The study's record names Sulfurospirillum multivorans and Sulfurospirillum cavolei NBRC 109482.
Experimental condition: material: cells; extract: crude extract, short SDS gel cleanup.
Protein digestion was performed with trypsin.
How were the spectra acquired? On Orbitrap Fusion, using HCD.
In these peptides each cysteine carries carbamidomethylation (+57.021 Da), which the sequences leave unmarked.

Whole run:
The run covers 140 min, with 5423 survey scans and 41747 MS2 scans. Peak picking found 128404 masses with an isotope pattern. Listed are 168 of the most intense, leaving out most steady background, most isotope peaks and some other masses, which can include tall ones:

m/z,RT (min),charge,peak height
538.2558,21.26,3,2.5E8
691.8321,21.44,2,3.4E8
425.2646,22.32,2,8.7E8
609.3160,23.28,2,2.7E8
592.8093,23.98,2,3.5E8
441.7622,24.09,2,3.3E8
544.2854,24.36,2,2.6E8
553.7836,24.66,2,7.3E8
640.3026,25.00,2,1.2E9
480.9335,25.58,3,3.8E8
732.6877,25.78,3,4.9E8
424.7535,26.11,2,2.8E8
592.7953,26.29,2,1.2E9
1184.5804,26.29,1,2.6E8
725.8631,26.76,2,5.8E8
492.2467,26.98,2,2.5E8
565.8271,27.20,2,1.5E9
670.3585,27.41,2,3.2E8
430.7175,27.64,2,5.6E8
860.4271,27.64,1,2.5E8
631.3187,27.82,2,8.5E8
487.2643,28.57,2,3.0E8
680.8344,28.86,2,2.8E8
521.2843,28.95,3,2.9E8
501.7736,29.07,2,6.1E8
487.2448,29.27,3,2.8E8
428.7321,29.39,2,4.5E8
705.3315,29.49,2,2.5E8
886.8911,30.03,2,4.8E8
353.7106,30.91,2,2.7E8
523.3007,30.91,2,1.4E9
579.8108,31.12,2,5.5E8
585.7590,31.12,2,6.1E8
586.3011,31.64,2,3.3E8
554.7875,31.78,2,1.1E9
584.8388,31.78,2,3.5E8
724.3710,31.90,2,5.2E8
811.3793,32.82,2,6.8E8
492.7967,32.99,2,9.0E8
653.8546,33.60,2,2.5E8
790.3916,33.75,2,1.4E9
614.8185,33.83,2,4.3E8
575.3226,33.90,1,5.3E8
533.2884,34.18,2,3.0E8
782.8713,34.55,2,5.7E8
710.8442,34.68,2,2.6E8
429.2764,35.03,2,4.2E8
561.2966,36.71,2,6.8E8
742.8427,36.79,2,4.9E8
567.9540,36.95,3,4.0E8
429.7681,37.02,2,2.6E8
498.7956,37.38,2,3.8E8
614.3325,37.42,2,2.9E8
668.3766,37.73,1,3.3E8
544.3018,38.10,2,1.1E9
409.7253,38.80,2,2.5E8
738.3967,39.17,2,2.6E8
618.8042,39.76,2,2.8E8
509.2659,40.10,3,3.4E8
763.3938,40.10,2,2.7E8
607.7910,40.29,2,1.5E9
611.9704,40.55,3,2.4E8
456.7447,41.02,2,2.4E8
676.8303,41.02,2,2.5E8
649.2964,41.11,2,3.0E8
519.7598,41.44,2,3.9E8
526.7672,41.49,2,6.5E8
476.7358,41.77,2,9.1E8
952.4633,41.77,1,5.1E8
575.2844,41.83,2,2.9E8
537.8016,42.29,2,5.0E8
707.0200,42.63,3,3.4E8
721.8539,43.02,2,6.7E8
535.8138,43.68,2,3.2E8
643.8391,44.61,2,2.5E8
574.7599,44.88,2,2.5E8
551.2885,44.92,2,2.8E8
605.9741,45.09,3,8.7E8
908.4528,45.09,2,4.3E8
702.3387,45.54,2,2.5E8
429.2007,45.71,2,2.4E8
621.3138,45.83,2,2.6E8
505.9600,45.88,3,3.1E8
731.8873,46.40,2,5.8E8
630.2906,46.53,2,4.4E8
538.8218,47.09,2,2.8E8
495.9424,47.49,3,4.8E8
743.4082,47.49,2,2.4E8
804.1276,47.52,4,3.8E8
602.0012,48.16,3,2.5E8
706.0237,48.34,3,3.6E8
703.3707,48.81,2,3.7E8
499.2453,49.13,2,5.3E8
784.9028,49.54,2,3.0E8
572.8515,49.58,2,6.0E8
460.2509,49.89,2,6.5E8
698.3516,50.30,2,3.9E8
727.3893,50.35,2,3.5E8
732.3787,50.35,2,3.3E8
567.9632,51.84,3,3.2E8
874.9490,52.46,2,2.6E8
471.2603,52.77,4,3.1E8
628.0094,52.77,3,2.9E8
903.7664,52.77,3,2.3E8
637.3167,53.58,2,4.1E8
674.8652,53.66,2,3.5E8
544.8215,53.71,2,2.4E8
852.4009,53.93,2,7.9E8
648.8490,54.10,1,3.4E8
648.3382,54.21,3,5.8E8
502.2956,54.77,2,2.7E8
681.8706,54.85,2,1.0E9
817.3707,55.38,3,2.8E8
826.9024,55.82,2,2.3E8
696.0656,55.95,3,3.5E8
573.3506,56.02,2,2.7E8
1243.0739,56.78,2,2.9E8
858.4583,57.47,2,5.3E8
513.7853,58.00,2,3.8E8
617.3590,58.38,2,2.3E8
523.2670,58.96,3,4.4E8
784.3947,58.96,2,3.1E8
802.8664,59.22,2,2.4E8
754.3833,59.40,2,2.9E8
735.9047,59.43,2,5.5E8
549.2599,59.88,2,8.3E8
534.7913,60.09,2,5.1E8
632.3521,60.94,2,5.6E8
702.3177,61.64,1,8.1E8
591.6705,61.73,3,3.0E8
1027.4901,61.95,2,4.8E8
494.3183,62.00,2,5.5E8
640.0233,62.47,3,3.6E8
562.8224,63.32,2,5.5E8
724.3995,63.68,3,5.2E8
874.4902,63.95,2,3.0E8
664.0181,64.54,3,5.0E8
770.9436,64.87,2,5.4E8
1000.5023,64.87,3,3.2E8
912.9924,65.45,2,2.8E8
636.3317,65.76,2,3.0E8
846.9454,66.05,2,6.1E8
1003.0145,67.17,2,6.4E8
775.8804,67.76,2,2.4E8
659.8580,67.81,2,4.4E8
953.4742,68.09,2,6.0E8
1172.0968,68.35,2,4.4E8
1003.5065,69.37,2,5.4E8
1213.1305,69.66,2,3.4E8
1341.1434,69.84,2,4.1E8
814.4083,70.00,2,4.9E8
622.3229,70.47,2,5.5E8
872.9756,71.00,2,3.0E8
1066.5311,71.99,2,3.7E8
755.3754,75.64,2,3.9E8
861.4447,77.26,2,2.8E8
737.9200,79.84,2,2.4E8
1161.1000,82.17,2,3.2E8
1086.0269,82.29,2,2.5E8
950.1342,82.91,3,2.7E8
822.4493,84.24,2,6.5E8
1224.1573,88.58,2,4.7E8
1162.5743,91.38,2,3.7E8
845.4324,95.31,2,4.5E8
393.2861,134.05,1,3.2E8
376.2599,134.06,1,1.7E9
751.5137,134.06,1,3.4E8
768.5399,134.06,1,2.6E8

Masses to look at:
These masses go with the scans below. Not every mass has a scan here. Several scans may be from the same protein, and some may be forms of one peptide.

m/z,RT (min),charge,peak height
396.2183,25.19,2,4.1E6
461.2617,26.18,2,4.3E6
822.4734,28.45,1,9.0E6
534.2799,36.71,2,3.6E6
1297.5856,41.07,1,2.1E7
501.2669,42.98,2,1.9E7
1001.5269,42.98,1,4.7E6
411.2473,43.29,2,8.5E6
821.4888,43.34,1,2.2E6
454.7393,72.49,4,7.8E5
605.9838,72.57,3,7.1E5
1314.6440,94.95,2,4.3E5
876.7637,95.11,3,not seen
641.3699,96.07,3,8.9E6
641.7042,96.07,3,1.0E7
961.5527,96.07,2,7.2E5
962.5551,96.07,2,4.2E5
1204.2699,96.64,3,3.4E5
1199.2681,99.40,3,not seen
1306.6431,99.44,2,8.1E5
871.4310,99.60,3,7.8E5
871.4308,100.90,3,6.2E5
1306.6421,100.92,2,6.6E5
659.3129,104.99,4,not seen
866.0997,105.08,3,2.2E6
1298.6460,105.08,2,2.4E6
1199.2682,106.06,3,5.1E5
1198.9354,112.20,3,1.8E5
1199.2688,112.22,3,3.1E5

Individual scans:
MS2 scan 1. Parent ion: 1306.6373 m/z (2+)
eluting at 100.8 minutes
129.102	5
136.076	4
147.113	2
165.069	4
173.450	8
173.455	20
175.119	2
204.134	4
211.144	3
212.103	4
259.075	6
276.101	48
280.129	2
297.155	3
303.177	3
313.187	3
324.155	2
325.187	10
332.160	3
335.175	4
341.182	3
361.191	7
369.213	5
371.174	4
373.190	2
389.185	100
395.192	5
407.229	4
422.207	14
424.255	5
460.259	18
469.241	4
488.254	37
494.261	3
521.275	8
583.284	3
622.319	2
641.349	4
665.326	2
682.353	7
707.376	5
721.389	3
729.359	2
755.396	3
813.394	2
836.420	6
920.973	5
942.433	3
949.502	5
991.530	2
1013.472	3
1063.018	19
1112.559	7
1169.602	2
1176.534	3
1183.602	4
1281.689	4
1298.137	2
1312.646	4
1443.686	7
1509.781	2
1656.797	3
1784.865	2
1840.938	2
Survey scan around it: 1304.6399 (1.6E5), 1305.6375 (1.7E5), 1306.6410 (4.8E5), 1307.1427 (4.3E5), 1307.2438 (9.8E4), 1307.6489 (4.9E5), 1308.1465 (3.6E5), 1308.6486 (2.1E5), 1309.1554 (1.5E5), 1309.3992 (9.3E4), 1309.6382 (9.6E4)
Matched peaks: 147.113 (y1 +K), 204.134 (y2 +G), 335.175 (y3 +M), 422.207 (y4 +S), 521.275 (y5 +V), 707.376 (y7 +SV), 836.420 (y8 +E), 949.502 (y9 +L), 1112.559 (y10 +Y), 1183.602 (y11 +A), 1312.646 (y12 +E), 1443.686 (y13 +M), 1656.797 (y15 +NV), 1784.865 (y16 +Q), 1063.018 (y20^2), 276.101 (b2 +M[Oxidation]Q), 389.185 (b3 +L), 488.254 (b4 +V), 729.359 (b7 +PSG), 1169.602 (b11), 129.102 (y1-18), 212.103 (b2-64), 259.075 (b2-17), 325.187 (b3-64), 371.174 (b3-18), 424.255 (b4-64), 361.191 (a3), 460.259 (a4), 1298.137 (precursor-17^2), 341.182 (internal VPSG), 469.241 (internal PSGVQ), 583.284 (internal PSGVQN), 136.076 (Imm-Y)
Best candidate: M[Oxidation]QLVPSGVQNVMEAYLESVVSMGK - 0.99
Protein: ATP synthase subunit a (atpB, A0AA86ANE9)

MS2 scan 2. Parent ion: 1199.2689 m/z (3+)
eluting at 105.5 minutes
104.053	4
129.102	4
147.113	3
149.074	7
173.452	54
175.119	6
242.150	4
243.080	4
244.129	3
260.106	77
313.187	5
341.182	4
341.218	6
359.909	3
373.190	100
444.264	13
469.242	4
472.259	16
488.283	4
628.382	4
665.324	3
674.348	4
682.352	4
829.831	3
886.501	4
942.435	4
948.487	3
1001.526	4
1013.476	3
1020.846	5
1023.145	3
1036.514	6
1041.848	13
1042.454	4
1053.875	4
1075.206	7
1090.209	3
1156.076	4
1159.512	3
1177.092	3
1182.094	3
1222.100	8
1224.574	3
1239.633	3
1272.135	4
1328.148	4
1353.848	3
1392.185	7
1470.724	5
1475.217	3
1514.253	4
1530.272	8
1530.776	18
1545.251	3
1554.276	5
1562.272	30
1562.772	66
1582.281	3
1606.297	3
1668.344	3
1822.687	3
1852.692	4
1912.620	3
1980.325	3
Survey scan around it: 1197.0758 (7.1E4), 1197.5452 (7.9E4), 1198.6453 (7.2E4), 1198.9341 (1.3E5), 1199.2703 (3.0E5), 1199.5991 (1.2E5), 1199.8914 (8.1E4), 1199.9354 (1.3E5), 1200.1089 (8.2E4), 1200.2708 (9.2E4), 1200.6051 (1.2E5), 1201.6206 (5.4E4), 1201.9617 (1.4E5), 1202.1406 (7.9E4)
Matched peaks: 175.119 (y1 +R), 488.283 (y4 +ELA), 674.348 (y6 +GE), 886.501 (y8 +VI), 1001.526 (y9 +D), 1156.076 (y21^2), 1328.148 (y24^2 +NVM), 1392.185 (y25^2 +Q), 1562.272 (y29^2), 1668.344 (y31^2 +LV), 260.106 (b2 +MQ), 373.190 (b3 +L), 472.259 (b4 +V), 1530.272 (y29-64^2), 243.080 (b2-17), 1545.251 (b29-18^2), 444.264 (a4), 242.150 (internal QL), 244.129 (internal KD), 341.182 (internal VPSG), 341.218 (internal QLV), 469.242 (internal PSGVQ), 104.053 (Imm-M), 1530.776 (y29-64^2 iso1), 1562.772 (y29^2 iso1)
Best candidate: MQLVPSGVQNVMEAYLESVVSM[Oxidation]GKDVIGEELAR isolated at M+1 - 0.85 or something unlisted - 0.15
Protein: ATP synthase subunit a (atpB, A0AA86ANE9)

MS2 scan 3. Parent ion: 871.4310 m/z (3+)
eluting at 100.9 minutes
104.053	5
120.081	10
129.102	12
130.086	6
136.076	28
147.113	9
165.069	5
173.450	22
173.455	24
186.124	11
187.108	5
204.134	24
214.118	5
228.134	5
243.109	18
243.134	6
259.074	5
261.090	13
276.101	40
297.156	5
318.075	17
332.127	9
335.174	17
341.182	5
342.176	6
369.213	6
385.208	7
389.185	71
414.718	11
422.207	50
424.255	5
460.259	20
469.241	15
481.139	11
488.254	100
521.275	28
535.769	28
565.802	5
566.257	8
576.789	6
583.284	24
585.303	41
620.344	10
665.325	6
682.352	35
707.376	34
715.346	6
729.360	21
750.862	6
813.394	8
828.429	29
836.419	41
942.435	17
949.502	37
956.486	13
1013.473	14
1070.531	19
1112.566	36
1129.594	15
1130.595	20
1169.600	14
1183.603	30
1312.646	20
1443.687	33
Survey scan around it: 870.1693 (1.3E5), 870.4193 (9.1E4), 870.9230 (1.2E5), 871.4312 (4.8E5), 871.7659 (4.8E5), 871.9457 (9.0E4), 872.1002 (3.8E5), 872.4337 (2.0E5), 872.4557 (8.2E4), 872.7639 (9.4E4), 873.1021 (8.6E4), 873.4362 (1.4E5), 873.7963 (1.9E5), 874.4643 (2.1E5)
The same neutral mass as scan 1, in a different charge state and at about the same time. The peaks in common include that scan's y5, y7, y8, y9, y10, y11, y12 and y13.
Matched peaks: 147.113 (y1 +K), 204.134 (y2 +G), 335.174 (y3 +M), 422.207 (y4 +S), 521.275 (y5 +V), 620.344 (y6 +V), 707.376 (y7 +S), 836.419 (y8 +E), 949.502 (y9 +L), 1112.566 (y10 +Y), 1183.603 (y11 +A), 1312.646 (y12 +E), 1443.687 (y13 +M), 276.101 (b2 +M[Oxidation]Q), 389.185 (b3 +L), 488.254 (b4 +V), 585.303 (b5 +P), 729.360 (b7 +SG), 828.429 (b8 +V), 956.486 (b9 +Q), 1070.531 (b10 +N), 1169.600 (b11 +V), 129.102 (y1-18), 130.086 (y1-17), 186.124 (y2-18), 187.108 (y2-17), 259.074 (b2-17), 424.255 (b4-64), 460.259 (a4), 214.118 (internal NV), 228.134 (internal VQ), 243.109 (internal QN), 243.134 (internal LE), 261.090 (internal ME), 332.127 (internal MEA), 341.182 (internal VPSG), 342.176 (internal VQN), 469.241 (internal PSGVQ), 583.284 (internal PSGVQN), 104.053 (Imm-M), 136.076 (Imm-Y)
Best candidate: M[Oxidation]QLVPSGVQNVMEAYLESVVSMGK - 0.99
Protein: ATP synthase subunit a (atpB, A0AA86ANE9)

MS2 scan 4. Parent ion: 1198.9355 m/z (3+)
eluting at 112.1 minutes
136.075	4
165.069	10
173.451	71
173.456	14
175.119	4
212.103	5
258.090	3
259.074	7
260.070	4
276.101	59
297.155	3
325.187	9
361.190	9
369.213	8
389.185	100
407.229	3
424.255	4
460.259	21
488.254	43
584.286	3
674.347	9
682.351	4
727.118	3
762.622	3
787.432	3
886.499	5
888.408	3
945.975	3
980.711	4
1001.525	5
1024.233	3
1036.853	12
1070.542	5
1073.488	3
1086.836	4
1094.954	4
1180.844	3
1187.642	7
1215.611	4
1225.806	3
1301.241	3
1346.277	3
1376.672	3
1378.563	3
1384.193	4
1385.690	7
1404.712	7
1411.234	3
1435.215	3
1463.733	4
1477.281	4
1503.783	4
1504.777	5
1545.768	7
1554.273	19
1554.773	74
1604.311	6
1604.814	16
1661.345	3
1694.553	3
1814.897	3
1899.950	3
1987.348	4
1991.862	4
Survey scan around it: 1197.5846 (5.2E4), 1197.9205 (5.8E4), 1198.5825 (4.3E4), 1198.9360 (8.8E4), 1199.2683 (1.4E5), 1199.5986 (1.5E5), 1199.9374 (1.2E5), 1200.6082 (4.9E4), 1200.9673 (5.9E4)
Against scan 3, the neutral mass is about 982.51 Da heavier. Recurring here: scan 3's b2, b3 and b4. Shifted by that mass: scan 3's y4 to 1404.712 (y13 here), y5 to 1503.783 (y14 here).
Matched peaks: 175.119 (y1 +R), 674.347 (y6), 787.432 (y7 +I), 886.499 (y8 +V), 1001.525 (y9 +D), 1404.712 (y13), 1503.783 (y14 +V), 1384.193 (y25^2), 276.101 (b2 +M[Oxidation]Q), 389.185 (b3 +L), 488.254 (b4 +V), 212.103 (b2-64), 258.090 (b2-18), 259.074 (b2-17), 325.187 (b3-64), 424.255 (b4-64), 361.190 (a3), 460.259 (a4), 136.075 (Imm-Y), 1504.777 (y14 iso1)
Best candidate: M[Oxidation]QLVPSGVQNVMEAYLESVVSMGKDVIGEELAR - 0.90
Protein: ATP synthase subunit a (atpB, A0AA86ANE9)

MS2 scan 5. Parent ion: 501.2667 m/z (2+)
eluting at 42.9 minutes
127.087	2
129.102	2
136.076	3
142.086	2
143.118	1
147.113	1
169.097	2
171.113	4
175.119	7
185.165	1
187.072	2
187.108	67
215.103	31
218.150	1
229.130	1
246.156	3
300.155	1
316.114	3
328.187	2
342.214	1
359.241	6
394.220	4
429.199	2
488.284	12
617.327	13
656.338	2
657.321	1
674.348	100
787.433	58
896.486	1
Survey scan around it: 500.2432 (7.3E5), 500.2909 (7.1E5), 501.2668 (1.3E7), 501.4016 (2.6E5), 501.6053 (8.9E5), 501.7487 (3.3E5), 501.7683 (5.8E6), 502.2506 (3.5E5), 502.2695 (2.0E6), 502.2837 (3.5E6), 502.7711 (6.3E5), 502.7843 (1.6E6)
Relative to scan 4, this peptide measures about 2593.27 Da lighter. Recurring here: that scan's y1, y6 and y7.
Matched peaks: 175.119 (y1 +R), 246.156 (y2 +A), 359.241 (y3 +L), 488.284 (y4 +E), 617.327 (y5 +E), 674.348 (y6 +G), 787.433 (y7 +I), 394.220 (y7^2), 215.103 (b2 +DV), 328.187 (b3 +I), 229.130 (y2-17), 342.214 (y3-17), 656.338 (y6-18), 657.321 (y6-17), 187.108 (a2), 143.118 (internal IG-28), 171.113 (internal IG), 187.072 (internal GE), 300.155 (internal IGE), 316.114 (internal GEE), 429.199 (internal IGEE)
Best candidate: DVIGEELAR - 0.99
Protein: ATP synthase subunit a (atpB, A0AA86ANE9)

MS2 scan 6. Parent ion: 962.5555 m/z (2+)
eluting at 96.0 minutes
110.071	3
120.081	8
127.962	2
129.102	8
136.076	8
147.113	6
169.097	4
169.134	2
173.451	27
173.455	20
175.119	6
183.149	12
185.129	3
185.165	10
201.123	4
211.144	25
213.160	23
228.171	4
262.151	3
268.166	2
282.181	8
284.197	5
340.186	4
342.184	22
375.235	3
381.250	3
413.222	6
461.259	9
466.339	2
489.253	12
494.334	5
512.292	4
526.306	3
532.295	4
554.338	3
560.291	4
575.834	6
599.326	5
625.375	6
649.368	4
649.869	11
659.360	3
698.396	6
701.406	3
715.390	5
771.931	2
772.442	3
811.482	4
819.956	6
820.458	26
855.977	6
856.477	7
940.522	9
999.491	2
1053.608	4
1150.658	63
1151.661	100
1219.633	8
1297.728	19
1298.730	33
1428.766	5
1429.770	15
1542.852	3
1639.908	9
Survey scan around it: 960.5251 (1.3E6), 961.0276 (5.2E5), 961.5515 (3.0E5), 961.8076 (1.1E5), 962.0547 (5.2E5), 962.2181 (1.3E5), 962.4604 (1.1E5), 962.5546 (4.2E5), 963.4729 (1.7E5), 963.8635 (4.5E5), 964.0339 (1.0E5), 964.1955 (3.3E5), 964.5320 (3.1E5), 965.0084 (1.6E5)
Matched peaks: 175.119 (y1 +R), 262.151 (y2 +S), 375.235 (y3 +L), 512.292 (y4 +H), 599.326 (y5 +S), 698.396 (y6 +V), 811.482 (y7 +I), 940.522 (y8 +E), 1053.608 (y9 +I), 1150.658 (y10 +P), 575.834 (y10^2), 1297.728 (y11 +F), 649.368 (y11^2), 1428.766 (y12 +M), 819.956 (y14^2 +PL), 213.160 (b2 +VL), 284.197 (b3 +A), 381.250 (b4 +P), 494.334 (b5 +L), 625.375 (b6 +M), 772.442 (b7 +F), 185.165 (a2), 466.339 (a5), 282.181 (internal LAP), 340.186 (internal PIE), 342.184 (internal PLM), 413.222 (internal APLM), 489.253 (internal PLMF), 110.071 (Imm-H), 120.081 (Imm-F), 649.869 (y11^2 iso1), 820.458 (y14^2 iso1), 1151.661 (y10 iso1), 1298.730 (y11 iso1), 1429.770 (y12 iso1)
Best candidate: VLAPLMFPIEIVSHLSR isolated at M+2 - 0.99
Protein: ATP synthase subunit a (atpB, A0AA86ANE9)

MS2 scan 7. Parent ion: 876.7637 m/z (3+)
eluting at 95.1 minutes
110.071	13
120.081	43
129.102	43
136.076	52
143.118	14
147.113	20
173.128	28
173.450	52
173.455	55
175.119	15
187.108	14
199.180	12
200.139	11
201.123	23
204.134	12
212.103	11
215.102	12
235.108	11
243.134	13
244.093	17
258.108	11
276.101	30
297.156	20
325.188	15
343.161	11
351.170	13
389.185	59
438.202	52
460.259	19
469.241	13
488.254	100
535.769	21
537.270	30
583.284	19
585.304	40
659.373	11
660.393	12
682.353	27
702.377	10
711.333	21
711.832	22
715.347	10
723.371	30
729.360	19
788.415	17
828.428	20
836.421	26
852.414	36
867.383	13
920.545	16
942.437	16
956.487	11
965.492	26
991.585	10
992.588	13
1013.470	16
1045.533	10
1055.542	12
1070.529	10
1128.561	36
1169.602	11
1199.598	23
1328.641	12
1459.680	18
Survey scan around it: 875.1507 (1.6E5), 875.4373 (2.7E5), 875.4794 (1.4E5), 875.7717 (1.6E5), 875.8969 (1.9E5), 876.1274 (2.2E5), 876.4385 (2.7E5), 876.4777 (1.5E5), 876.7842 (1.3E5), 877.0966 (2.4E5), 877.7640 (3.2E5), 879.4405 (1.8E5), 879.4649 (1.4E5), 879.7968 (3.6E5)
Against scan 3, the neutral mass is about 16.00 Da heavier. The peaks in common include that scan's b5, b7, b8, b9, b10, b11, y1 and y2. Shifted by that mass: that scan's y3 to 351.170, y4 to 438.202, y5 to 537.270, y7 to 723.371, y8 to 852.414.
Matched peaks: 147.113 (y1 +K), 204.134 (y2 +G), 351.170 (y3 +M[Oxidation]), 438.202 (y4 +S), 537.270 (y5 +V), 723.371 (y7 +SV), 852.414 (y8 +E), 965.492 (y9 +L), 1128.561 (y10 +Y), 1199.598 (y11 +A), 1328.641 (y12 +E), 1459.680 (y13 +M), 276.101 (b2 +M[Oxidation]Q), 389.185 (b3 +L), 488.254 (b4 +V), 585.304 (b5 +P), 729.360 (b7 +SG), 828.428 (b8 +V), 956.487 (b9 +Q), 1070.529 (b10 +N), 1169.602 (b11 +V), 129.102 (y1-18), 187.108 (y2-17), 659.373 (y7-64), 788.415 (y8-64), 212.103 (b2-64), 325.188 (b3-64), 460.259 (a4), 235.108 (internal AY), 243.134 (internal LE), 469.241 (internal PSGVQ), 583.284 (internal PSGVQN), 136.076 (Imm-Y)
Best candidate: M[Oxidation]QLVPSGVQNVMEAYLESVVSM[Oxidation]GK - 0.99
Protein: ATP synthase subunit a (atpB, A0AA86ANE9)

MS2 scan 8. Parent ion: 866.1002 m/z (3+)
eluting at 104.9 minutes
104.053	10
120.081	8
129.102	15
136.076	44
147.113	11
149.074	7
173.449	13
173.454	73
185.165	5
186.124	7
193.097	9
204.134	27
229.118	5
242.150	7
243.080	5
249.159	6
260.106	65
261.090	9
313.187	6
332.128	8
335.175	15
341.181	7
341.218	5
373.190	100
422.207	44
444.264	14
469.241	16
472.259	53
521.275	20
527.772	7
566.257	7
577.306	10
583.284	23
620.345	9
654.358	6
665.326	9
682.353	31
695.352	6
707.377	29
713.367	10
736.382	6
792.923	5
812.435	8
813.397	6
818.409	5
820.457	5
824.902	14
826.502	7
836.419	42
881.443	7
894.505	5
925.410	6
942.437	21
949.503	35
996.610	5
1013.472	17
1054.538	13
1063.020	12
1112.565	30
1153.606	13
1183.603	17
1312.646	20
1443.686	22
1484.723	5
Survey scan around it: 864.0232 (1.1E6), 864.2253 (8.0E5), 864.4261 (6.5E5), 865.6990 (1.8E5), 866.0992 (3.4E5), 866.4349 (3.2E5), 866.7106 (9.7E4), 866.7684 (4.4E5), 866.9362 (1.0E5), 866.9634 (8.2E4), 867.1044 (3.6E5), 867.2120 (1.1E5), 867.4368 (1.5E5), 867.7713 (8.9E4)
Compared with scan 1, this peptide measures about 15.98 Da lighter. Recurring here: scan 1's y7, y8, y9, y10, y11, y12, y13 and y20^2. Moved by the same mass: that scan's b7 to 713.367, b11 to 1153.606.
Matched peaks: 147.113 (y1 +K), 204.134 (y2 +G), 335.175 (y3 +M), 422.207 (y4 +S), 521.275 (y5 +V), 620.345 (y6 +V), 707.377 (y7 +S), 836.419 (y8 +E), 949.503 (y9 +L), 1112.565 (y10 +Y), 1183.603 (y11 +A), 1312.646 (y12 +E), 1443.686 (y13 +M), 1063.020 (y20^2), 260.106 (b2 +MQ), 373.190 (b3 +L), 472.259 (b4 +V), 713.367 (b7 +PSG), 812.435 (b8 +V), 1054.538 (b10 +QN), 1153.606 (b11 +V), 1484.723 (b14 +MEA), 129.102 (y1-18), 186.124 (y2-18), 818.409 (y8-18), 243.080 (b2-17), 695.352 (b7-18), 444.264 (a4), 242.150 (internal QL), 261.090 (internal ME), 332.128 (internal MEA), 341.181 (internal VPSG), 341.218 (internal QLV), 469.241 (internal PSGVQ), 583.284 (internal PSGVQN), 104.053 (Imm-M), 136.076 (Imm-Y)
Best candidate: MQLVPSGVQNVMEAYLESVVSMGK - 0.99
Protein: ATP synthase subunit a (atpB, A0AA86ANE9)

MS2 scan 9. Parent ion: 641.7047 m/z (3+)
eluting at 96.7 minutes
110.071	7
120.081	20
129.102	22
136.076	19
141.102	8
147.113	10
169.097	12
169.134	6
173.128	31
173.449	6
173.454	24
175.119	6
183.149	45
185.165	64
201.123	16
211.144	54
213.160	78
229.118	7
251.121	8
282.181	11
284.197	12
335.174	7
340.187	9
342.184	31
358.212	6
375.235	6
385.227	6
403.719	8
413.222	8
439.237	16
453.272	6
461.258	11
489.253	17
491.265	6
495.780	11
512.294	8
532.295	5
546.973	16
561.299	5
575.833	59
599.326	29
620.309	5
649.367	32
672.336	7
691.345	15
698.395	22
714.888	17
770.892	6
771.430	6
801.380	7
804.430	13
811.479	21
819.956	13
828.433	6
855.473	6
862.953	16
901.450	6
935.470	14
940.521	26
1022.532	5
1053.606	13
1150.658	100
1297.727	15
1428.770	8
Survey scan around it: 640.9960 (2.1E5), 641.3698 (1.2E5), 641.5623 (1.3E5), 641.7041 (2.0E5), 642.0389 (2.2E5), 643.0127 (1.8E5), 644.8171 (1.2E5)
Matched peaks: 175.119 (y1 +R), 375.235 (y3 +LS), 512.294 (y4 +H), 599.326 (y5 +S), 698.395 (y6 +V), 811.479 (y7 +I), 940.521 (y8 +E), 1053.606 (y9 +I), 1150.658 (y10 +P), 575.833 (y10^2), 1297.727 (y11 +F), 649.367 (y11^2), 1428.770 (y12 +M), 714.888 (y12^2), 771.430 (y13^2 +L), 819.956 (y14^2 +P), 546.973 (y14^3), 855.473 (y15^2 +A), 213.160 (b2 +VL), 284.197 (b3 +A), 358.212 (y3-17), 185.165 (a2), 141.102 (internal AP-28), 169.097 (internal AP), 173.128 (internal LS-28), 183.149 (internal PL-28), 201.123 (internal LS), 211.144 (internal PL), 282.181 (internal LAP), 340.187 (internal PIE), 342.184 (internal PLM), 413.222 (internal APLM), 453.272 (internal PIEI), 489.253 (internal PLMF), 110.071 (Imm-H), 120.081 (Imm-F)
Best candidate: VLAPLMFPIEIVSHLSR isolated at M+1 - 0.99
Protein: ATP synthase subunit a (atpB, A0AA86ANE9)

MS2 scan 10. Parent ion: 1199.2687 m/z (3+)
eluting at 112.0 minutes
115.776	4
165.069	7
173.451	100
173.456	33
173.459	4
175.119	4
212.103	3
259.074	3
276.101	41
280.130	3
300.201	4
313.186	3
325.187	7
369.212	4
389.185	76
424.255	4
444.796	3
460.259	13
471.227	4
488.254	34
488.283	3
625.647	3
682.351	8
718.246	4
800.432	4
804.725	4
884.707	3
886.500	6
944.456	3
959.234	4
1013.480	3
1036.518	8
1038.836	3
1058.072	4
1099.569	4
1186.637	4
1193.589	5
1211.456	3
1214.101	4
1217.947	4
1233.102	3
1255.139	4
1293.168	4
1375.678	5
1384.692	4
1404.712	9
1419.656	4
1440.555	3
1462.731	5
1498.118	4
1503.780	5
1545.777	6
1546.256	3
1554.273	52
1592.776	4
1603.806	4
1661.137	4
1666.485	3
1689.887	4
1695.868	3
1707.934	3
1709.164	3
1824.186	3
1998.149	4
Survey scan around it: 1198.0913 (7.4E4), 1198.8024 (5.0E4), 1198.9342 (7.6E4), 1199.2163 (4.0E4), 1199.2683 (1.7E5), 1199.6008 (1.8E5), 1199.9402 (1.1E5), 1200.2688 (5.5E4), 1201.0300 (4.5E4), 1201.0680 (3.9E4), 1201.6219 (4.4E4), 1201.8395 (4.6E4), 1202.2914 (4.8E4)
Matched peaks: 175.119 (y1 +R), 488.283 (y4 +ELA), 886.500 (y8), 1186.637 (y11 +GKD), 1404.712 (y13 +SM), 1503.780 (y14 +V), 1689.887 (y16 +SV), 1603.806 (y30^2), 276.101 (b2 +M[Oxidation]Q), 389.185 (b3 +L), 488.254 (b4 +V), 1375.678 (y25-17^2), 212.103 (b2-64), 259.074 (b2-17), 325.187 (b3-64), 424.255 (b4-64), 471.227 (b4-17), 460.259 (a4)
Best candidate: M[Oxidation]QLVPSGVQNVMEAYLESVVSMGKDVIGEELAR isolated at M+1 - 0.90
Protein: ATP synthase subunit a (atpB, A0AA86ANE9)

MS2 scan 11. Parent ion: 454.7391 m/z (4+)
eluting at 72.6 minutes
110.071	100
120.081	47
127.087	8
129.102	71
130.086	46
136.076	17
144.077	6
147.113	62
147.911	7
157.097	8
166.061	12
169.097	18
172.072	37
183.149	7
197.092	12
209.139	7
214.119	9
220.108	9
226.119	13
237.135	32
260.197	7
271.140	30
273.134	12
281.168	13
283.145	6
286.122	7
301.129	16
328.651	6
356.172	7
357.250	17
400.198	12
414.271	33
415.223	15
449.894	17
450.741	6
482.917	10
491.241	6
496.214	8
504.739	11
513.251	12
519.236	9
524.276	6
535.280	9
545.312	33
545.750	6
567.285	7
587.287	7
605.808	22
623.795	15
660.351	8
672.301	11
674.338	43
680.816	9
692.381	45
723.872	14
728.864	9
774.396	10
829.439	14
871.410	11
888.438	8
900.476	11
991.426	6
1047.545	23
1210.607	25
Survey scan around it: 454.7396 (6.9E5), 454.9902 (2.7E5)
Matched peaks: 147.113 (y1 +K), 260.197 (y2 +L), 357.250 (y3 +P), 414.271 (y4 +G), 545.312 (y5 +M), 692.381 (y6 +F), 829.439 (y7 +H), 415.223 (y7^2), 900.476 (y8 +A), 450.741 (y8^2), 1047.545 (y9 +F), 524.276 (y9^2), 1210.607 (y10 +Y), 605.808 (y10^2), 674.338 (y11^2 +H), 449.894 (y11^3), 723.872 (y12^2 +V), 482.917 (y12^3), 214.119 (b2 +VN), 271.140 (b3 +G), 129.102 (y1-18), 130.086 (y1-17), 197.092 (b2-17), 144.077 (internal NG-28), 157.097 (internal GV), 172.072 (internal NG), 209.139 (internal VH-28), 237.135 (internal VH), 273.134 (internal HY-28), 286.122 (internal MGP), 301.129 (internal HY), 356.172 (internal FAH), 400.198 (internal VHY), 519.236 (internal HYFA), 110.071 (Imm-H), 120.081 (Imm-F), 136.076 (Imm-Y)
Best candidate: VNGVVHYFAHFMGPLK - 0.99
Protein: ATP synthase subunit a (atpB, A0AA86ANE9)

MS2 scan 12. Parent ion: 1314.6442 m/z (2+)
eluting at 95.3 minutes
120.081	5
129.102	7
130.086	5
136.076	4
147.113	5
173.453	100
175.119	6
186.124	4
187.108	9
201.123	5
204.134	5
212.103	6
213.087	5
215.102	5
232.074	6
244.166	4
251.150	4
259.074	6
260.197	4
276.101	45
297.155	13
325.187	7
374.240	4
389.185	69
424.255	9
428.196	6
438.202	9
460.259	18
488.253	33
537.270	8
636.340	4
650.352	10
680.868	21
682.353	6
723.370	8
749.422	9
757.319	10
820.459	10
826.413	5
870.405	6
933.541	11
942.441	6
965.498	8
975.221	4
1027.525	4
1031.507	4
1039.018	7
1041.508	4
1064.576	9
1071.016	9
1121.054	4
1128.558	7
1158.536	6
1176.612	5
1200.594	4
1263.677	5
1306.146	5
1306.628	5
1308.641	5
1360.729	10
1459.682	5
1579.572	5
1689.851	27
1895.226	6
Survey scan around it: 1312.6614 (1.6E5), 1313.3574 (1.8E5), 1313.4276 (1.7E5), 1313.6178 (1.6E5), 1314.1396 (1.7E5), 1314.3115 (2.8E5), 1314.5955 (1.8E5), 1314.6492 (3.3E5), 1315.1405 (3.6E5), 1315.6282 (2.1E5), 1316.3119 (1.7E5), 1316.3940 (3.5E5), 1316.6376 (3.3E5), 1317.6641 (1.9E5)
Same neutral mass as scan 7, in a different charge state and at about the same time. Shared peaks include that scan's y1, y2, y4, y5, y7, y9, y10 and y13.
Matched peaks: 147.113 (y1 +K), 204.134 (y2 +G), 438.202 (y4 +SM[Oxidation]), 537.270 (y5 +V), 636.340 (y6 +V), 723.370 (y7 +S), 965.498 (y9 +LE), 1128.558 (y10 +Y), 1459.682 (y13 +MEA), 1071.016 (y20^2), 276.101 (b2 +M[Oxidation]Q), 389.185 (b3 +L), 488.253 (b4 +V), 129.102 (y1-18), 130.086 (y1-17), 186.124 (y2-18), 187.108 (y2-17), 1039.018 (y20-64^2), 212.103 (b2-64), 259.074 (b2-17), 325.187 (b3-64), 424.255 (b4-64), 460.259 (a4), 136.076 (Imm-Y)
Best candidate: M[Oxidation]QLVPSGVQNVMEAYLESVVSM[Oxidation]GK - 0.99
Protein: ATP synthase subunit a (atpB, A0AA86ANE9)

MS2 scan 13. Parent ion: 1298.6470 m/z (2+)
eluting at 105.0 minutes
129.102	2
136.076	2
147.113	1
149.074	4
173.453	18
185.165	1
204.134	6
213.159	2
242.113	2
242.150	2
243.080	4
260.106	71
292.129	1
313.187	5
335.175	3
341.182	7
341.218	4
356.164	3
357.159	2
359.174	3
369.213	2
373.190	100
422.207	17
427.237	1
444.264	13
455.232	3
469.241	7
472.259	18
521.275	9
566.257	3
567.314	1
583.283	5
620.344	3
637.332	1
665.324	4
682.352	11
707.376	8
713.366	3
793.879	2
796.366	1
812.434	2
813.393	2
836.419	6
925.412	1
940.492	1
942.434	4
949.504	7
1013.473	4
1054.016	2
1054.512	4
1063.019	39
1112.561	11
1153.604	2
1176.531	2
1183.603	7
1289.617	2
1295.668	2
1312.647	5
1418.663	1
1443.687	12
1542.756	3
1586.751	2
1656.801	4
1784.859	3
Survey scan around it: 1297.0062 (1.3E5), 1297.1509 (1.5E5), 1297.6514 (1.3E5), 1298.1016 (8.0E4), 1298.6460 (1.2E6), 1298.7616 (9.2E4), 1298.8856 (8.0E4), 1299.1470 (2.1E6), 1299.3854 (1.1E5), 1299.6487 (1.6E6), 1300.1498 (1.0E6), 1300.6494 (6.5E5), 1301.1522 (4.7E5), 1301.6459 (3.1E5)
Same neutral mass as scan 8, at another charge and at about the same time. The peaks in common include scan 8's y7, y8, y9, y10, y11, y12, y13 and y20^2.
Matched peaks: 147.113 (y1 +K), 204.134 (y2 +G), 335.175 (y3 +M), 422.207 (y4 +S), 521.275 (y5 +V), 620.344 (y6 +V), 707.376 (y7 +S), 836.419 (y8 +E), 949.504 (y9 +L), 1112.561 (y10 +Y), 1183.603 (y11 +A), 1312.647 (y12 +E), 1443.687 (y13 +M), 1542.756 (y14 +V), 1656.801 (y15 +N), 1784.859 (y16 +Q), 1063.019 (y20^2), 260.106 (b2 +MQ), 373.190 (b3 +L), 472.259 (b4 +V), 713.366 (b7 +PSG), 812.434 (b8 +V), 940.492 (b9 +Q), 1153.604 (b11 +NV), 129.102 (y1-18), 1054.016 (y20-18^2), 1054.512 (y20-17^2), 243.080 (b2-17), 356.164 (b3-17), 455.232 (b4-17), 444.264 (a4), 185.165 (internal LV-28), 213.159 (internal LV), 242.113 (internal PSG), 242.150 (internal QL), 341.182 (internal VPSG), 341.218 (internal QLV), 469.241 (internal PSGVQ), 583.283 (internal PSGVQN), 136.076 (Imm-Y)
Best candidate: MQLVPSGVQNVMEAYLESVVSMGK - 0.99
Protein: ATP synthase subunit a (atpB, A0AA86ANE9)

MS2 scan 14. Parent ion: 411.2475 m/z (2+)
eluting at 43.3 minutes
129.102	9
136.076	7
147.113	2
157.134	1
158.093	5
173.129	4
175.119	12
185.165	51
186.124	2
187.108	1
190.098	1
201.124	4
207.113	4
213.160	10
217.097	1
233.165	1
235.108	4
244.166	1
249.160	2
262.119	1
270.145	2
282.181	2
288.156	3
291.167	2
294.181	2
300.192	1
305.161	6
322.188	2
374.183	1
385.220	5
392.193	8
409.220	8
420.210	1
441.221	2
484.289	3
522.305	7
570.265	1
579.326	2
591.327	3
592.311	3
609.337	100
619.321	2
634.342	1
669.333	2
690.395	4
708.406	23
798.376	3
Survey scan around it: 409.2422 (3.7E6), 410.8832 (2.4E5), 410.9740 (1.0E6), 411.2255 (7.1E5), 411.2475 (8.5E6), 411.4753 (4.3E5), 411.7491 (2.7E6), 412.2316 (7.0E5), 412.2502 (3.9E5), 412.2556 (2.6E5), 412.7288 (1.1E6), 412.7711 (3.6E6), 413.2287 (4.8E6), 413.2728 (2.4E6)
Matched peaks: 175.119 (y1 +R), 322.188 (y2 +F), 409.220 (y3 +S), 522.305 (y4 +L), 609.337 (y5 +S), 708.406 (y6 +V), 213.160 (b2 +IV), 300.192 (b3 +S), 158.093 (y1-17), 305.161 (y2-17), 392.193 (y3-17), 591.327 (y5-18), 592.311 (y5-17), 690.395 (y6-18), 282.181 (b3-18), 185.165 (a2), 173.129 (internal SL-28), 187.108 (internal VS), 201.124 (internal SL), 207.113 (internal SF-28), 217.097 (internal SF-18), 235.108 (internal SF), 270.145 (internal SLS-18), 288.156 (internal SLS)
Best candidate: IVSLSFR - 0.99
Protein: ATP synthase subunit a (atpB, A0AA86ANE9)
Apparently also in the isolation window: RLDVLTLESGK (3+), giving 147.113 (y1), 291.167 (y3), 385.220 (b3), 420.210 (y4), 484.289 (b4), 634.342 (y6)

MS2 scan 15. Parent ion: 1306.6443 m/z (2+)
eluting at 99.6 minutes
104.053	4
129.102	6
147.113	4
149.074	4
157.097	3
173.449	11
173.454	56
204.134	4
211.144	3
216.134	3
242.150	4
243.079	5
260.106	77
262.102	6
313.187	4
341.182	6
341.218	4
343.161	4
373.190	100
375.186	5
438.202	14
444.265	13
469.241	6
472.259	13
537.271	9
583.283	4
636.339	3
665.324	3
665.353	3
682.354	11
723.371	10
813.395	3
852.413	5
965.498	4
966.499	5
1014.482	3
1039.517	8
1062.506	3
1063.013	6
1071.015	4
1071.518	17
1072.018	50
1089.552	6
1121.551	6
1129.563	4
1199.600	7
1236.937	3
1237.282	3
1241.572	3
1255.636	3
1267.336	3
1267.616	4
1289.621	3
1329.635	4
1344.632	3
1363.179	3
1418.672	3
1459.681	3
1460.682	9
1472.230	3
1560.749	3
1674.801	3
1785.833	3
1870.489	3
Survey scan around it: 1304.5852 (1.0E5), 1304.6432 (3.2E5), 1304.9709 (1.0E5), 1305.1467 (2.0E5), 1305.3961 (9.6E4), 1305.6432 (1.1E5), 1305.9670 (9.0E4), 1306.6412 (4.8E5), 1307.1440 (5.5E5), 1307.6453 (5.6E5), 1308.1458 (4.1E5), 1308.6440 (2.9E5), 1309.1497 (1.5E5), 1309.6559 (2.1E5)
Compared with scan 7, this peptide measures about 16.00 Da lighter. The peaks in common include scan 7's y2, y4, y5, y7, y8, y9, y11 and y13. Shifted by that mass: scan 7's b2 to 260.106, b3 to 373.190, b4 to 472.259.
Matched peaks: 147.113 (y1 +K), 204.134 (y2 +G), 438.202 (y4 +SM[Oxidation]), 537.271 (y5 +V), 636.339 (y6 +V), 723.371 (y7 +S), 852.413 (y8 +E), 965.498 (y9 +L), 1199.600 (y11 +AY), 1459.681 (y13 +ME), 1071.015 (y20^2), 260.106 (b2 +MQ), 373.190 (b3 +L), 472.259 (b4 +V), 129.102 (y1-18), 1062.506 (y20-17^2), 243.079 (b2-17), 1267.616 (b12-17), 444.265 (a4), 157.097 (internal GV), 242.150 (internal QL), 341.182 (internal VPSG), 341.218 (internal QLV), 469.241 (internal PSGVQ), 583.283 (internal PSGVQN), 104.053 (Imm-M), 1063.013 (y20-17^2 iso1)
Best candidate: MQLVPSGVQNVMEAYLESVVSM[Oxidation]GK - 0.99
Protein: ATP synthase subunit a (atpB, A0AA86ANE9)

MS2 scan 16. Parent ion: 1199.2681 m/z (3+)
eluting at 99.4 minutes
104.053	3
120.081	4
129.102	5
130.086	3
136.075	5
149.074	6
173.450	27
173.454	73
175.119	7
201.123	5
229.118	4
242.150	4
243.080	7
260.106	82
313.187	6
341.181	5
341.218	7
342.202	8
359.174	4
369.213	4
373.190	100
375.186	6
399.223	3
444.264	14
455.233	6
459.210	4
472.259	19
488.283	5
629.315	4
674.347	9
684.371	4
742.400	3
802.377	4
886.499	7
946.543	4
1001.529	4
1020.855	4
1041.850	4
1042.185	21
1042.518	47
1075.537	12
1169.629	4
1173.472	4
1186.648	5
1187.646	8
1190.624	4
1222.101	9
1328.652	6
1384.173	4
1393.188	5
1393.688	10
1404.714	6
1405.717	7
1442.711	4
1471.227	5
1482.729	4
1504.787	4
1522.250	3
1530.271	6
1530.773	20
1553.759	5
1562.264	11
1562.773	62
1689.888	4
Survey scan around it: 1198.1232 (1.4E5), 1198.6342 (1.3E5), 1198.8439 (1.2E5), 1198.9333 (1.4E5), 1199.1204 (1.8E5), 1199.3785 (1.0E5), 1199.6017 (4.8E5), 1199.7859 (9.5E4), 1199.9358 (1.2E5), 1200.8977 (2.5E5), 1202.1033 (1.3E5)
Matched peaks: 175.119 (y1 +R), 488.283 (y4 +ELA), 674.347 (y6 +GE), 886.499 (y8 +VI), 1001.529 (y9 +D), 1186.648 (y11 +GK), 1404.714 (y13 +SM), 1689.888 (y16 +SVV), 1562.264 (y29^2), 260.106 (b2 +MQ), 373.190 (b3 +L), 472.259 (b4 +V), 1530.271 (y29-64^2), 1553.759 (y29-17^2), 243.080 (b2-17), 455.233 (b4-17), 444.264 (a4), 341.181 (internal VPSG), 341.218 (internal QLV), 399.223 (internal VIGE), 104.053 (Imm-M), 136.075 (Imm-Y), 1187.646 (y11 iso1), 1405.717 (y13 iso1), 1530.773 (y29-64^2 iso1), 1562.773 (y29^2 iso1)
Best candidate: MQLVPSGVQNVM[Oxidation]EAYLESVVSMGKDVIGEELAR isolated at M+1 - 0.60 or MQLVPSGVQN[Deamidated]VM[Oxidation]EAYLESVVSMGKDVIGEELAR - 0.25 or something unlisted - 0.15
A deamidated peptide is hard to tell from a heavier isotope of the unmodified one.
Protein: ATP synthase subunit a (atpB, A0AA86ANE9)

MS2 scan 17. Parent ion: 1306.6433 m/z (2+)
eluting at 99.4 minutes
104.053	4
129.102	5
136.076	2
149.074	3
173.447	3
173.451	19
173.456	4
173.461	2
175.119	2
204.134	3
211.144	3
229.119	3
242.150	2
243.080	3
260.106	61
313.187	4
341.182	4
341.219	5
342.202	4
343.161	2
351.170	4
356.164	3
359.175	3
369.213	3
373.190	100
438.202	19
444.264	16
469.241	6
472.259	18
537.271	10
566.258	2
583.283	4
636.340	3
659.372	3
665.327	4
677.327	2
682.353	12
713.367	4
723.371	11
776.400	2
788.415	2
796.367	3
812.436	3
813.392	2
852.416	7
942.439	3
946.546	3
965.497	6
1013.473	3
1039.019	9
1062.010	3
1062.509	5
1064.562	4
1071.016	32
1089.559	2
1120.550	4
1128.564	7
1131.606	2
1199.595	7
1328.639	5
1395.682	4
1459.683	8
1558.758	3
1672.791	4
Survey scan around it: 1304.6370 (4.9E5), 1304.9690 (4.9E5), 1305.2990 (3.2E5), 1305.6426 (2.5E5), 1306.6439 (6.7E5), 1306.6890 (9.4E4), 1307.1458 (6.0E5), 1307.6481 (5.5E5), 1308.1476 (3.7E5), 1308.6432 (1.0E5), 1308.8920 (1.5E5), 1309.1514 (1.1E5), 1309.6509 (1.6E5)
Same precursor as scan 15 and at about the same time. Recurring here: scan 15's y5, y6, y7, y8, y9, y11, y13 and y20^2.
Matched peaks: 204.134 (y2 +GK), 351.170 (y3 +M[Oxidation]), 438.202 (y4 +S), 537.271 (y5 +V), 636.340 (y6 +V), 723.371 (y7 +S), 852.416 (y8 +E), 965.497 (y9 +L), 1128.564 (y10 +Y), 1199.595 (y11 +A), 1328.639 (y12 +E), 1459.683 (y13 +M), 1558.758 (y14 +V), 1672.791 (y15 +N), 1071.016 (y20^2), 1120.550 (y21^2 +V), 260.106 (b2 +MQ), 373.190 (b3 +L), 472.259 (b4 +V), 713.367 (b7 +PSG), 812.436 (b8 +V), 129.102 (y1-18), 659.372 (y7-64), 788.415 (y8-64), 1064.562 (y10-64), 1039.019 (y20-64^2), 1062.010 (y20-18^2), 1062.509 (y20-17^2), 243.080 (b2-17), 356.164 (b3-17), 1395.682 (b13-18), 444.264 (a4), 242.150 (internal QL), 341.182 (internal VPSG), 341.219 (internal QLV), 469.241 (internal PSGVQ), 583.283 (internal PSGVQN), 104.053 (Imm-M), 136.076 (Imm-Y)
Best candidate: MQLVPSGVQNVMEAYLESVVSM[Oxidation]GK - 0.99
Protein: ATP synthase subunit a (atpB, A0AA86ANE9)

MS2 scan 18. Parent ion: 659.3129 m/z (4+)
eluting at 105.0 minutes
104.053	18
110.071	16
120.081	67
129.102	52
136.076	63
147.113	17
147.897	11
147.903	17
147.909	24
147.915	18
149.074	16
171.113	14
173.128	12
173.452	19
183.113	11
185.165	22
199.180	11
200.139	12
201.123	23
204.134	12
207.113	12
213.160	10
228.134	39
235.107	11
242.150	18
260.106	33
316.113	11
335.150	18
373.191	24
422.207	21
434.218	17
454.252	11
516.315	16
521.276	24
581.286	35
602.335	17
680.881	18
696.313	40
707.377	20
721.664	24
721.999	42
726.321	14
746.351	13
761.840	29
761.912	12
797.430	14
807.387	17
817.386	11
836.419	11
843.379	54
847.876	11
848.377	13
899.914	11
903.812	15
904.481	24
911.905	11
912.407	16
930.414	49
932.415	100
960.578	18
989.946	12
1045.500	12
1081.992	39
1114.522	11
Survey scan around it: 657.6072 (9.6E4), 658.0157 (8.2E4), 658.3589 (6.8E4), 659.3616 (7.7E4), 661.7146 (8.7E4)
Relative to scan 13, this peptide measures about 37.94 Da heavier. Shared peaks include scan 13's b2, b3, y1, y2, y4, y5, y7 and y8. Shifted by that mass, divided by the ion's charge: scan 13's y20^2 to 1081.992.
Matched peaks: 147.113 (y1 +K), 204.134 (y2 +G), 422.207 (y4 +SM), 521.276 (y5 +V), 707.377 (y7 +SV), 836.419 (y8 +E), 847.876 (y15^2), 911.905 (y16^2 +Q), 989.946 (y18^2 +GV), 1081.992 (y20^2 +PS), 260.106 (b2 +MQ), 373.191 (b3 +L), 129.102 (y1-18), 602.335 (y6-18), 454.252 (b4-18), 104.053 (Imm-M), 136.076 (Imm-Y), 848.377 (y15^2 iso1), 912.407 (y16^2 iso1)
Best candidate: MQLVPSGVQNVMEAYLESVVSMGK and a calcium ion in place of two protons (+37.947 Da), position not fixed by the fragments - 0.90
Protein: ATP synthase subunit a (atpB, A0AA86ANE9)

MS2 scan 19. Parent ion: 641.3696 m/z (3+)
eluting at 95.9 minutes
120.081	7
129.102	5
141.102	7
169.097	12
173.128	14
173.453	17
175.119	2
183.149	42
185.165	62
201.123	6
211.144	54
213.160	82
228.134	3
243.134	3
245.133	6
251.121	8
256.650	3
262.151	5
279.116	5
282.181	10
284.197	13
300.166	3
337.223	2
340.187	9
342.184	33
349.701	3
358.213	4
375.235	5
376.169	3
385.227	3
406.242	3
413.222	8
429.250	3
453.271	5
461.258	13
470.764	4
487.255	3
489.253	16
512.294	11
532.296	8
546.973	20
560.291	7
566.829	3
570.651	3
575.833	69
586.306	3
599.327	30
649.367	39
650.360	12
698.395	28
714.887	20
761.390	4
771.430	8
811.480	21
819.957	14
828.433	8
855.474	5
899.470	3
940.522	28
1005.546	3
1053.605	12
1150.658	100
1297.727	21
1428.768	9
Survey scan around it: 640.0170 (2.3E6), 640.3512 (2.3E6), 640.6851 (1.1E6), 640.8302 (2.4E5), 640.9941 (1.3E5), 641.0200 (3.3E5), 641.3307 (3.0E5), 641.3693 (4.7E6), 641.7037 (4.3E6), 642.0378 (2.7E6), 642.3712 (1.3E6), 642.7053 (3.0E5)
Matched peaks: 175.119 (y1 +R), 262.151 (y2 +S), 375.235 (y3 +L), 512.294 (y4 +H), 256.650 (y4^2), 599.327 (y5 +S), 300.166 (y5^2), 698.395 (y6 +V), 349.701 (y6^2), 811.480 (y7 +I), 406.242 (y7^2), 940.522 (y8 +E), 470.764 (y8^2), 1053.605 (y9 +I), 1150.658 (y10 +P), 575.833 (y10^2), 1297.727 (y11 +F), 649.367 (y11^2), 1428.768 (y12 +M), 714.887 (y12^2), 771.430 (y13^2 +L), 819.957 (y14^2 +P), 546.973 (y14^3), 855.474 (y15^2 +A), 570.651 (y15^3), 213.160 (b2 +VL), 284.197 (b3 +A), 358.213 (y3-17), 566.829 (y10-18^2), 185.165 (a2), 141.102 (internal AP-28), 169.097 (internal AP), 173.128 (internal LS-28), 183.149 (internal PL-28), 201.123 (internal LS), 211.144 (internal PL), 243.134 (internal IE), 245.133 (internal LM), 251.121 (internal MF-28), 279.116 (internal MF), 282.181 (internal LAP), 340.187 (internal PIE), 342.184 (internal PLM), 376.169 (internal MFP), 413.222 (internal APLM), 453.271 (internal PIEI), 487.255 (internal FPIE), 489.253 (internal PLMF), 586.306 (internal PLMFP), 120.081 (Imm-F)
Best candidate: VLAPLMFPIEIVSHLSR - 0.99
Protein: ATP synthase subunit a (atpB, A0AA86ANE9)

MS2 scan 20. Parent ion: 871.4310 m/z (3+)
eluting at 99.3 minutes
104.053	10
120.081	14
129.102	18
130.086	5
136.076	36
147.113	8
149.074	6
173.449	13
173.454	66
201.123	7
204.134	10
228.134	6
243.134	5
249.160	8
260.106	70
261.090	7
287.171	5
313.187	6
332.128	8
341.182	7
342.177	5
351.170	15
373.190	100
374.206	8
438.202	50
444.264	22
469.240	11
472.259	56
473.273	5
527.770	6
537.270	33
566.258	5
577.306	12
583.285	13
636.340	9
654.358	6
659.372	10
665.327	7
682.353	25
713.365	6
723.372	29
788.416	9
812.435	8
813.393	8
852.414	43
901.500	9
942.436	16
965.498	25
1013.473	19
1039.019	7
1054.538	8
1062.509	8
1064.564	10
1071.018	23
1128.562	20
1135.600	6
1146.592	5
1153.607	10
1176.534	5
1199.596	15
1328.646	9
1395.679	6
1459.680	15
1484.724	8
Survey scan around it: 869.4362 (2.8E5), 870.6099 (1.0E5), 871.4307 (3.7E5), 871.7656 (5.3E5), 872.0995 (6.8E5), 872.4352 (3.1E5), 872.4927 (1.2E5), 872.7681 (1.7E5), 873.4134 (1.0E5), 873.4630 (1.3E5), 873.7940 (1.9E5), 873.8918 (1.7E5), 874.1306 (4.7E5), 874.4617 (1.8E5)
The same neutral mass as scan 17, at another charge and at about the same time. Recurring here: scan 17's y7, y8, y9, y10, y11, y12, y13 and y20^2.
Matched peaks: 147.113 (y1 +K), 204.134 (y2 +G), 351.170 (y3 +M[Oxidation]), 438.202 (y4 +S), 537.270 (y5 +V), 636.340 (y6 +V), 723.372 (y7 +S), 852.414 (y8 +E), 965.498 (y9 +L), 1128.562 (y10 +Y), 1199.596 (y11 +A), 1328.646 (y12 +E), 1459.680 (y13 +M), 1071.018 (y20^2), 260.106 (b2 +MQ), 373.190 (b3 +L), 472.259 (b4 +V), 713.365 (b7 +PSG), 812.435 (b8 +V), 1054.538 (b10 +QN), 1153.607 (b11 +V), 1484.724 (b14 +MEA), 129.102 (y1-18), 130.086 (y1-17), 287.171 (y3-64), 374.206 (y4-64), 473.273 (y5-64), 659.372 (y7-64), 788.416 (y8-64), 901.500 (y9-64), 1064.564 (y10-64), 1039.019 (y20-64^2), 1062.509 (y20-17^2), 1135.600 (b11-18), 1395.679 (b13-18), 444.264 (a4), 228.134 (internal VQ), 243.134 (internal LE), 261.090 (internal ME), 332.128 (internal MEA), 341.182 (internal VPSG), 342.177 (internal VQN), 469.240 (internal PSGVQ), 583.285 (internal PSGVQN), 104.053 (Imm-M), 136.076 (Imm-Y)
Best candidate: MQLVPSGVQNVMEAYLESVVSM[Oxidation]GK - 0.99
Protein: ATP synthase subunit a (atpB, A0AA86ANE9)

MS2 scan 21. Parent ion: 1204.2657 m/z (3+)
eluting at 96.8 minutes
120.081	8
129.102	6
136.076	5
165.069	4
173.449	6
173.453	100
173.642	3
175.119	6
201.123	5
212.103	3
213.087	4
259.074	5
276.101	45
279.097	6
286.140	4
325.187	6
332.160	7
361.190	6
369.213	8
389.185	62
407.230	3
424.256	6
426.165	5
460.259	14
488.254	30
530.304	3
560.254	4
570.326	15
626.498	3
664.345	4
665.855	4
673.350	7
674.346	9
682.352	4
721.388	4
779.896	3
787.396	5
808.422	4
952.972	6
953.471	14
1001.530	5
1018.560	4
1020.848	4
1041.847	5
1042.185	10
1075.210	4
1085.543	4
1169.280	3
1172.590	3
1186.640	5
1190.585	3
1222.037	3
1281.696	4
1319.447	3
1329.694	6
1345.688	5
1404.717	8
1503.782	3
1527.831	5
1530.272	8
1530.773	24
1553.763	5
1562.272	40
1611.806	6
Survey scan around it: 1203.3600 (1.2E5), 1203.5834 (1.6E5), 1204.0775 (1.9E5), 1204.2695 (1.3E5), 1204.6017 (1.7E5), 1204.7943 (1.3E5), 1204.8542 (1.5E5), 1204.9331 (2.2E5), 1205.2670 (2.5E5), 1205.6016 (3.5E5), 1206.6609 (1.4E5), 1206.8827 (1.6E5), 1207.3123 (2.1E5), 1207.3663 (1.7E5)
Against scan 4, this peptide measures about 15.99 Da heavier. Recurring here: scan 4's b2, b3, b4, y1, y6, y9, y13 and y14.
Matched peaks: 175.119 (y1 +R), 674.346 (y6), 1001.530 (y9 +DVI), 1186.640 (y11 +GK), 1404.717 (y13 +SM), 1503.782 (y14 +V), 1611.806 (y30^2), 276.101 (b2 +M[Oxidation]Q), 389.185 (b3 +L), 488.254 (b4 +V), 1562.272 (b29^2), 212.103 (b2-64), 259.074 (b2-17), 325.187 (b3-64), 424.256 (b4-64), 361.190 (a3), 460.259 (a4), 136.076 (Imm-Y)
Best candidate: M[Oxidation]QLVPSGVQNVM[Oxidation]EAYLESVVSMGKDVIGEELAR - 0.90
Protein: ATP synthase subunit a (atpB, A0AA86ANE9)

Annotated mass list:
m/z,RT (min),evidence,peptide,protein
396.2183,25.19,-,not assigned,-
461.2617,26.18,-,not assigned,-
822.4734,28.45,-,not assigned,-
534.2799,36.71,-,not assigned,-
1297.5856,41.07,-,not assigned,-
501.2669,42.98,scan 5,DVIGEELAR,atpB
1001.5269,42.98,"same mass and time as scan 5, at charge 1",DVIGEELAR,atpB
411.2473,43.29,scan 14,IVSLSFR,atpB
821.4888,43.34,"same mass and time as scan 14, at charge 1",IVSLSFR,atpB
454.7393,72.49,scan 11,VNGVVHYFAHFMGPLK,atpB
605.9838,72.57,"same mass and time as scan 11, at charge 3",VNGVVHYFAHFMGPLK,atpB
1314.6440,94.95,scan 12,M[Oxidation]QLVPSGVQNVMEAYLESVVSM[Oxidation]GK,atpB
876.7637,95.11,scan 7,M[Oxidation]QLVPSGVQNVMEAYLESVVSM[Oxidation]GK,atpB
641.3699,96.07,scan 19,VLAPLMFPIEIVSHLSR,atpB
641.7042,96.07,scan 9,VLAPLMFPIEIVSHLSR isolated at M+1,atpB
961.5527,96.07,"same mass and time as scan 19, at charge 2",VLAPLMFPIEIVSHLSR,atpB
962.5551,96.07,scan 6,VLAPLMFPIEIVSHLSR isolated at M+2,atpB
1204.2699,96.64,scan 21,M[Oxidation]QLVPSGVQNVM[Oxidation]EAYLESVVSMGKDVIGEELAR,atpB
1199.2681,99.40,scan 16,MQLVPSGVQNVM[Oxidation]EAYLESVVSMGKDVIGEELAR isolated at M+1 (uncertain),atpB
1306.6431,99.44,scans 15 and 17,MQLVPSGVQNVMEAYLESVVSM[Oxidation]GK,atpB
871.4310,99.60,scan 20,MQLVPSGVQNVMEAYLESVVSM[Oxidation]GK,atpB
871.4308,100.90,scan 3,M[Oxidation]QLVPSGVQNVMEAYLESVVSMGK,atpB
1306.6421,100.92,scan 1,M[Oxidation]QLVPSGVQNVMEAYLESVVSMGK,atpB
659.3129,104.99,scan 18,"MQLVPSGVQNVMEAYLESVVSMGK, carrying a calcium ion in place of two protons (+37.947 Da) at an undetermined site",atpB
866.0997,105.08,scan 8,MQLVPSGVQNVMEAYLESVVSMGK,atpB
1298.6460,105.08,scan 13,MQLVPSGVQNVMEAYLESVVSMGK,atpB
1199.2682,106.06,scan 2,MQLVPSGVQNVMEAYLESVVSM[Oxidation]GKDVIGEELAR isolated at M+1,atpB
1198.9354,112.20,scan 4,M[Oxidation]QLVPSGVQNVMEAYLESVVSMGKDVIGEELAR,atpB
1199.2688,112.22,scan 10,M[Oxidation]QLVPSGVQNVMEAYLESVVSMGKDVIGEELAR isolated at M+1,atpB

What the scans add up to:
- Scans 1, 2, 3, 4, 5, 6, 7, 8, 9, 10, 11, 12, 13, 14, 15, 16, 17, 18, 19, 20 and 21: 6 peptides of ATP synthase subunit a (atpB, A0AA86ANE9). These scans cover residues 41-73 and 126-165 of its 225 residues.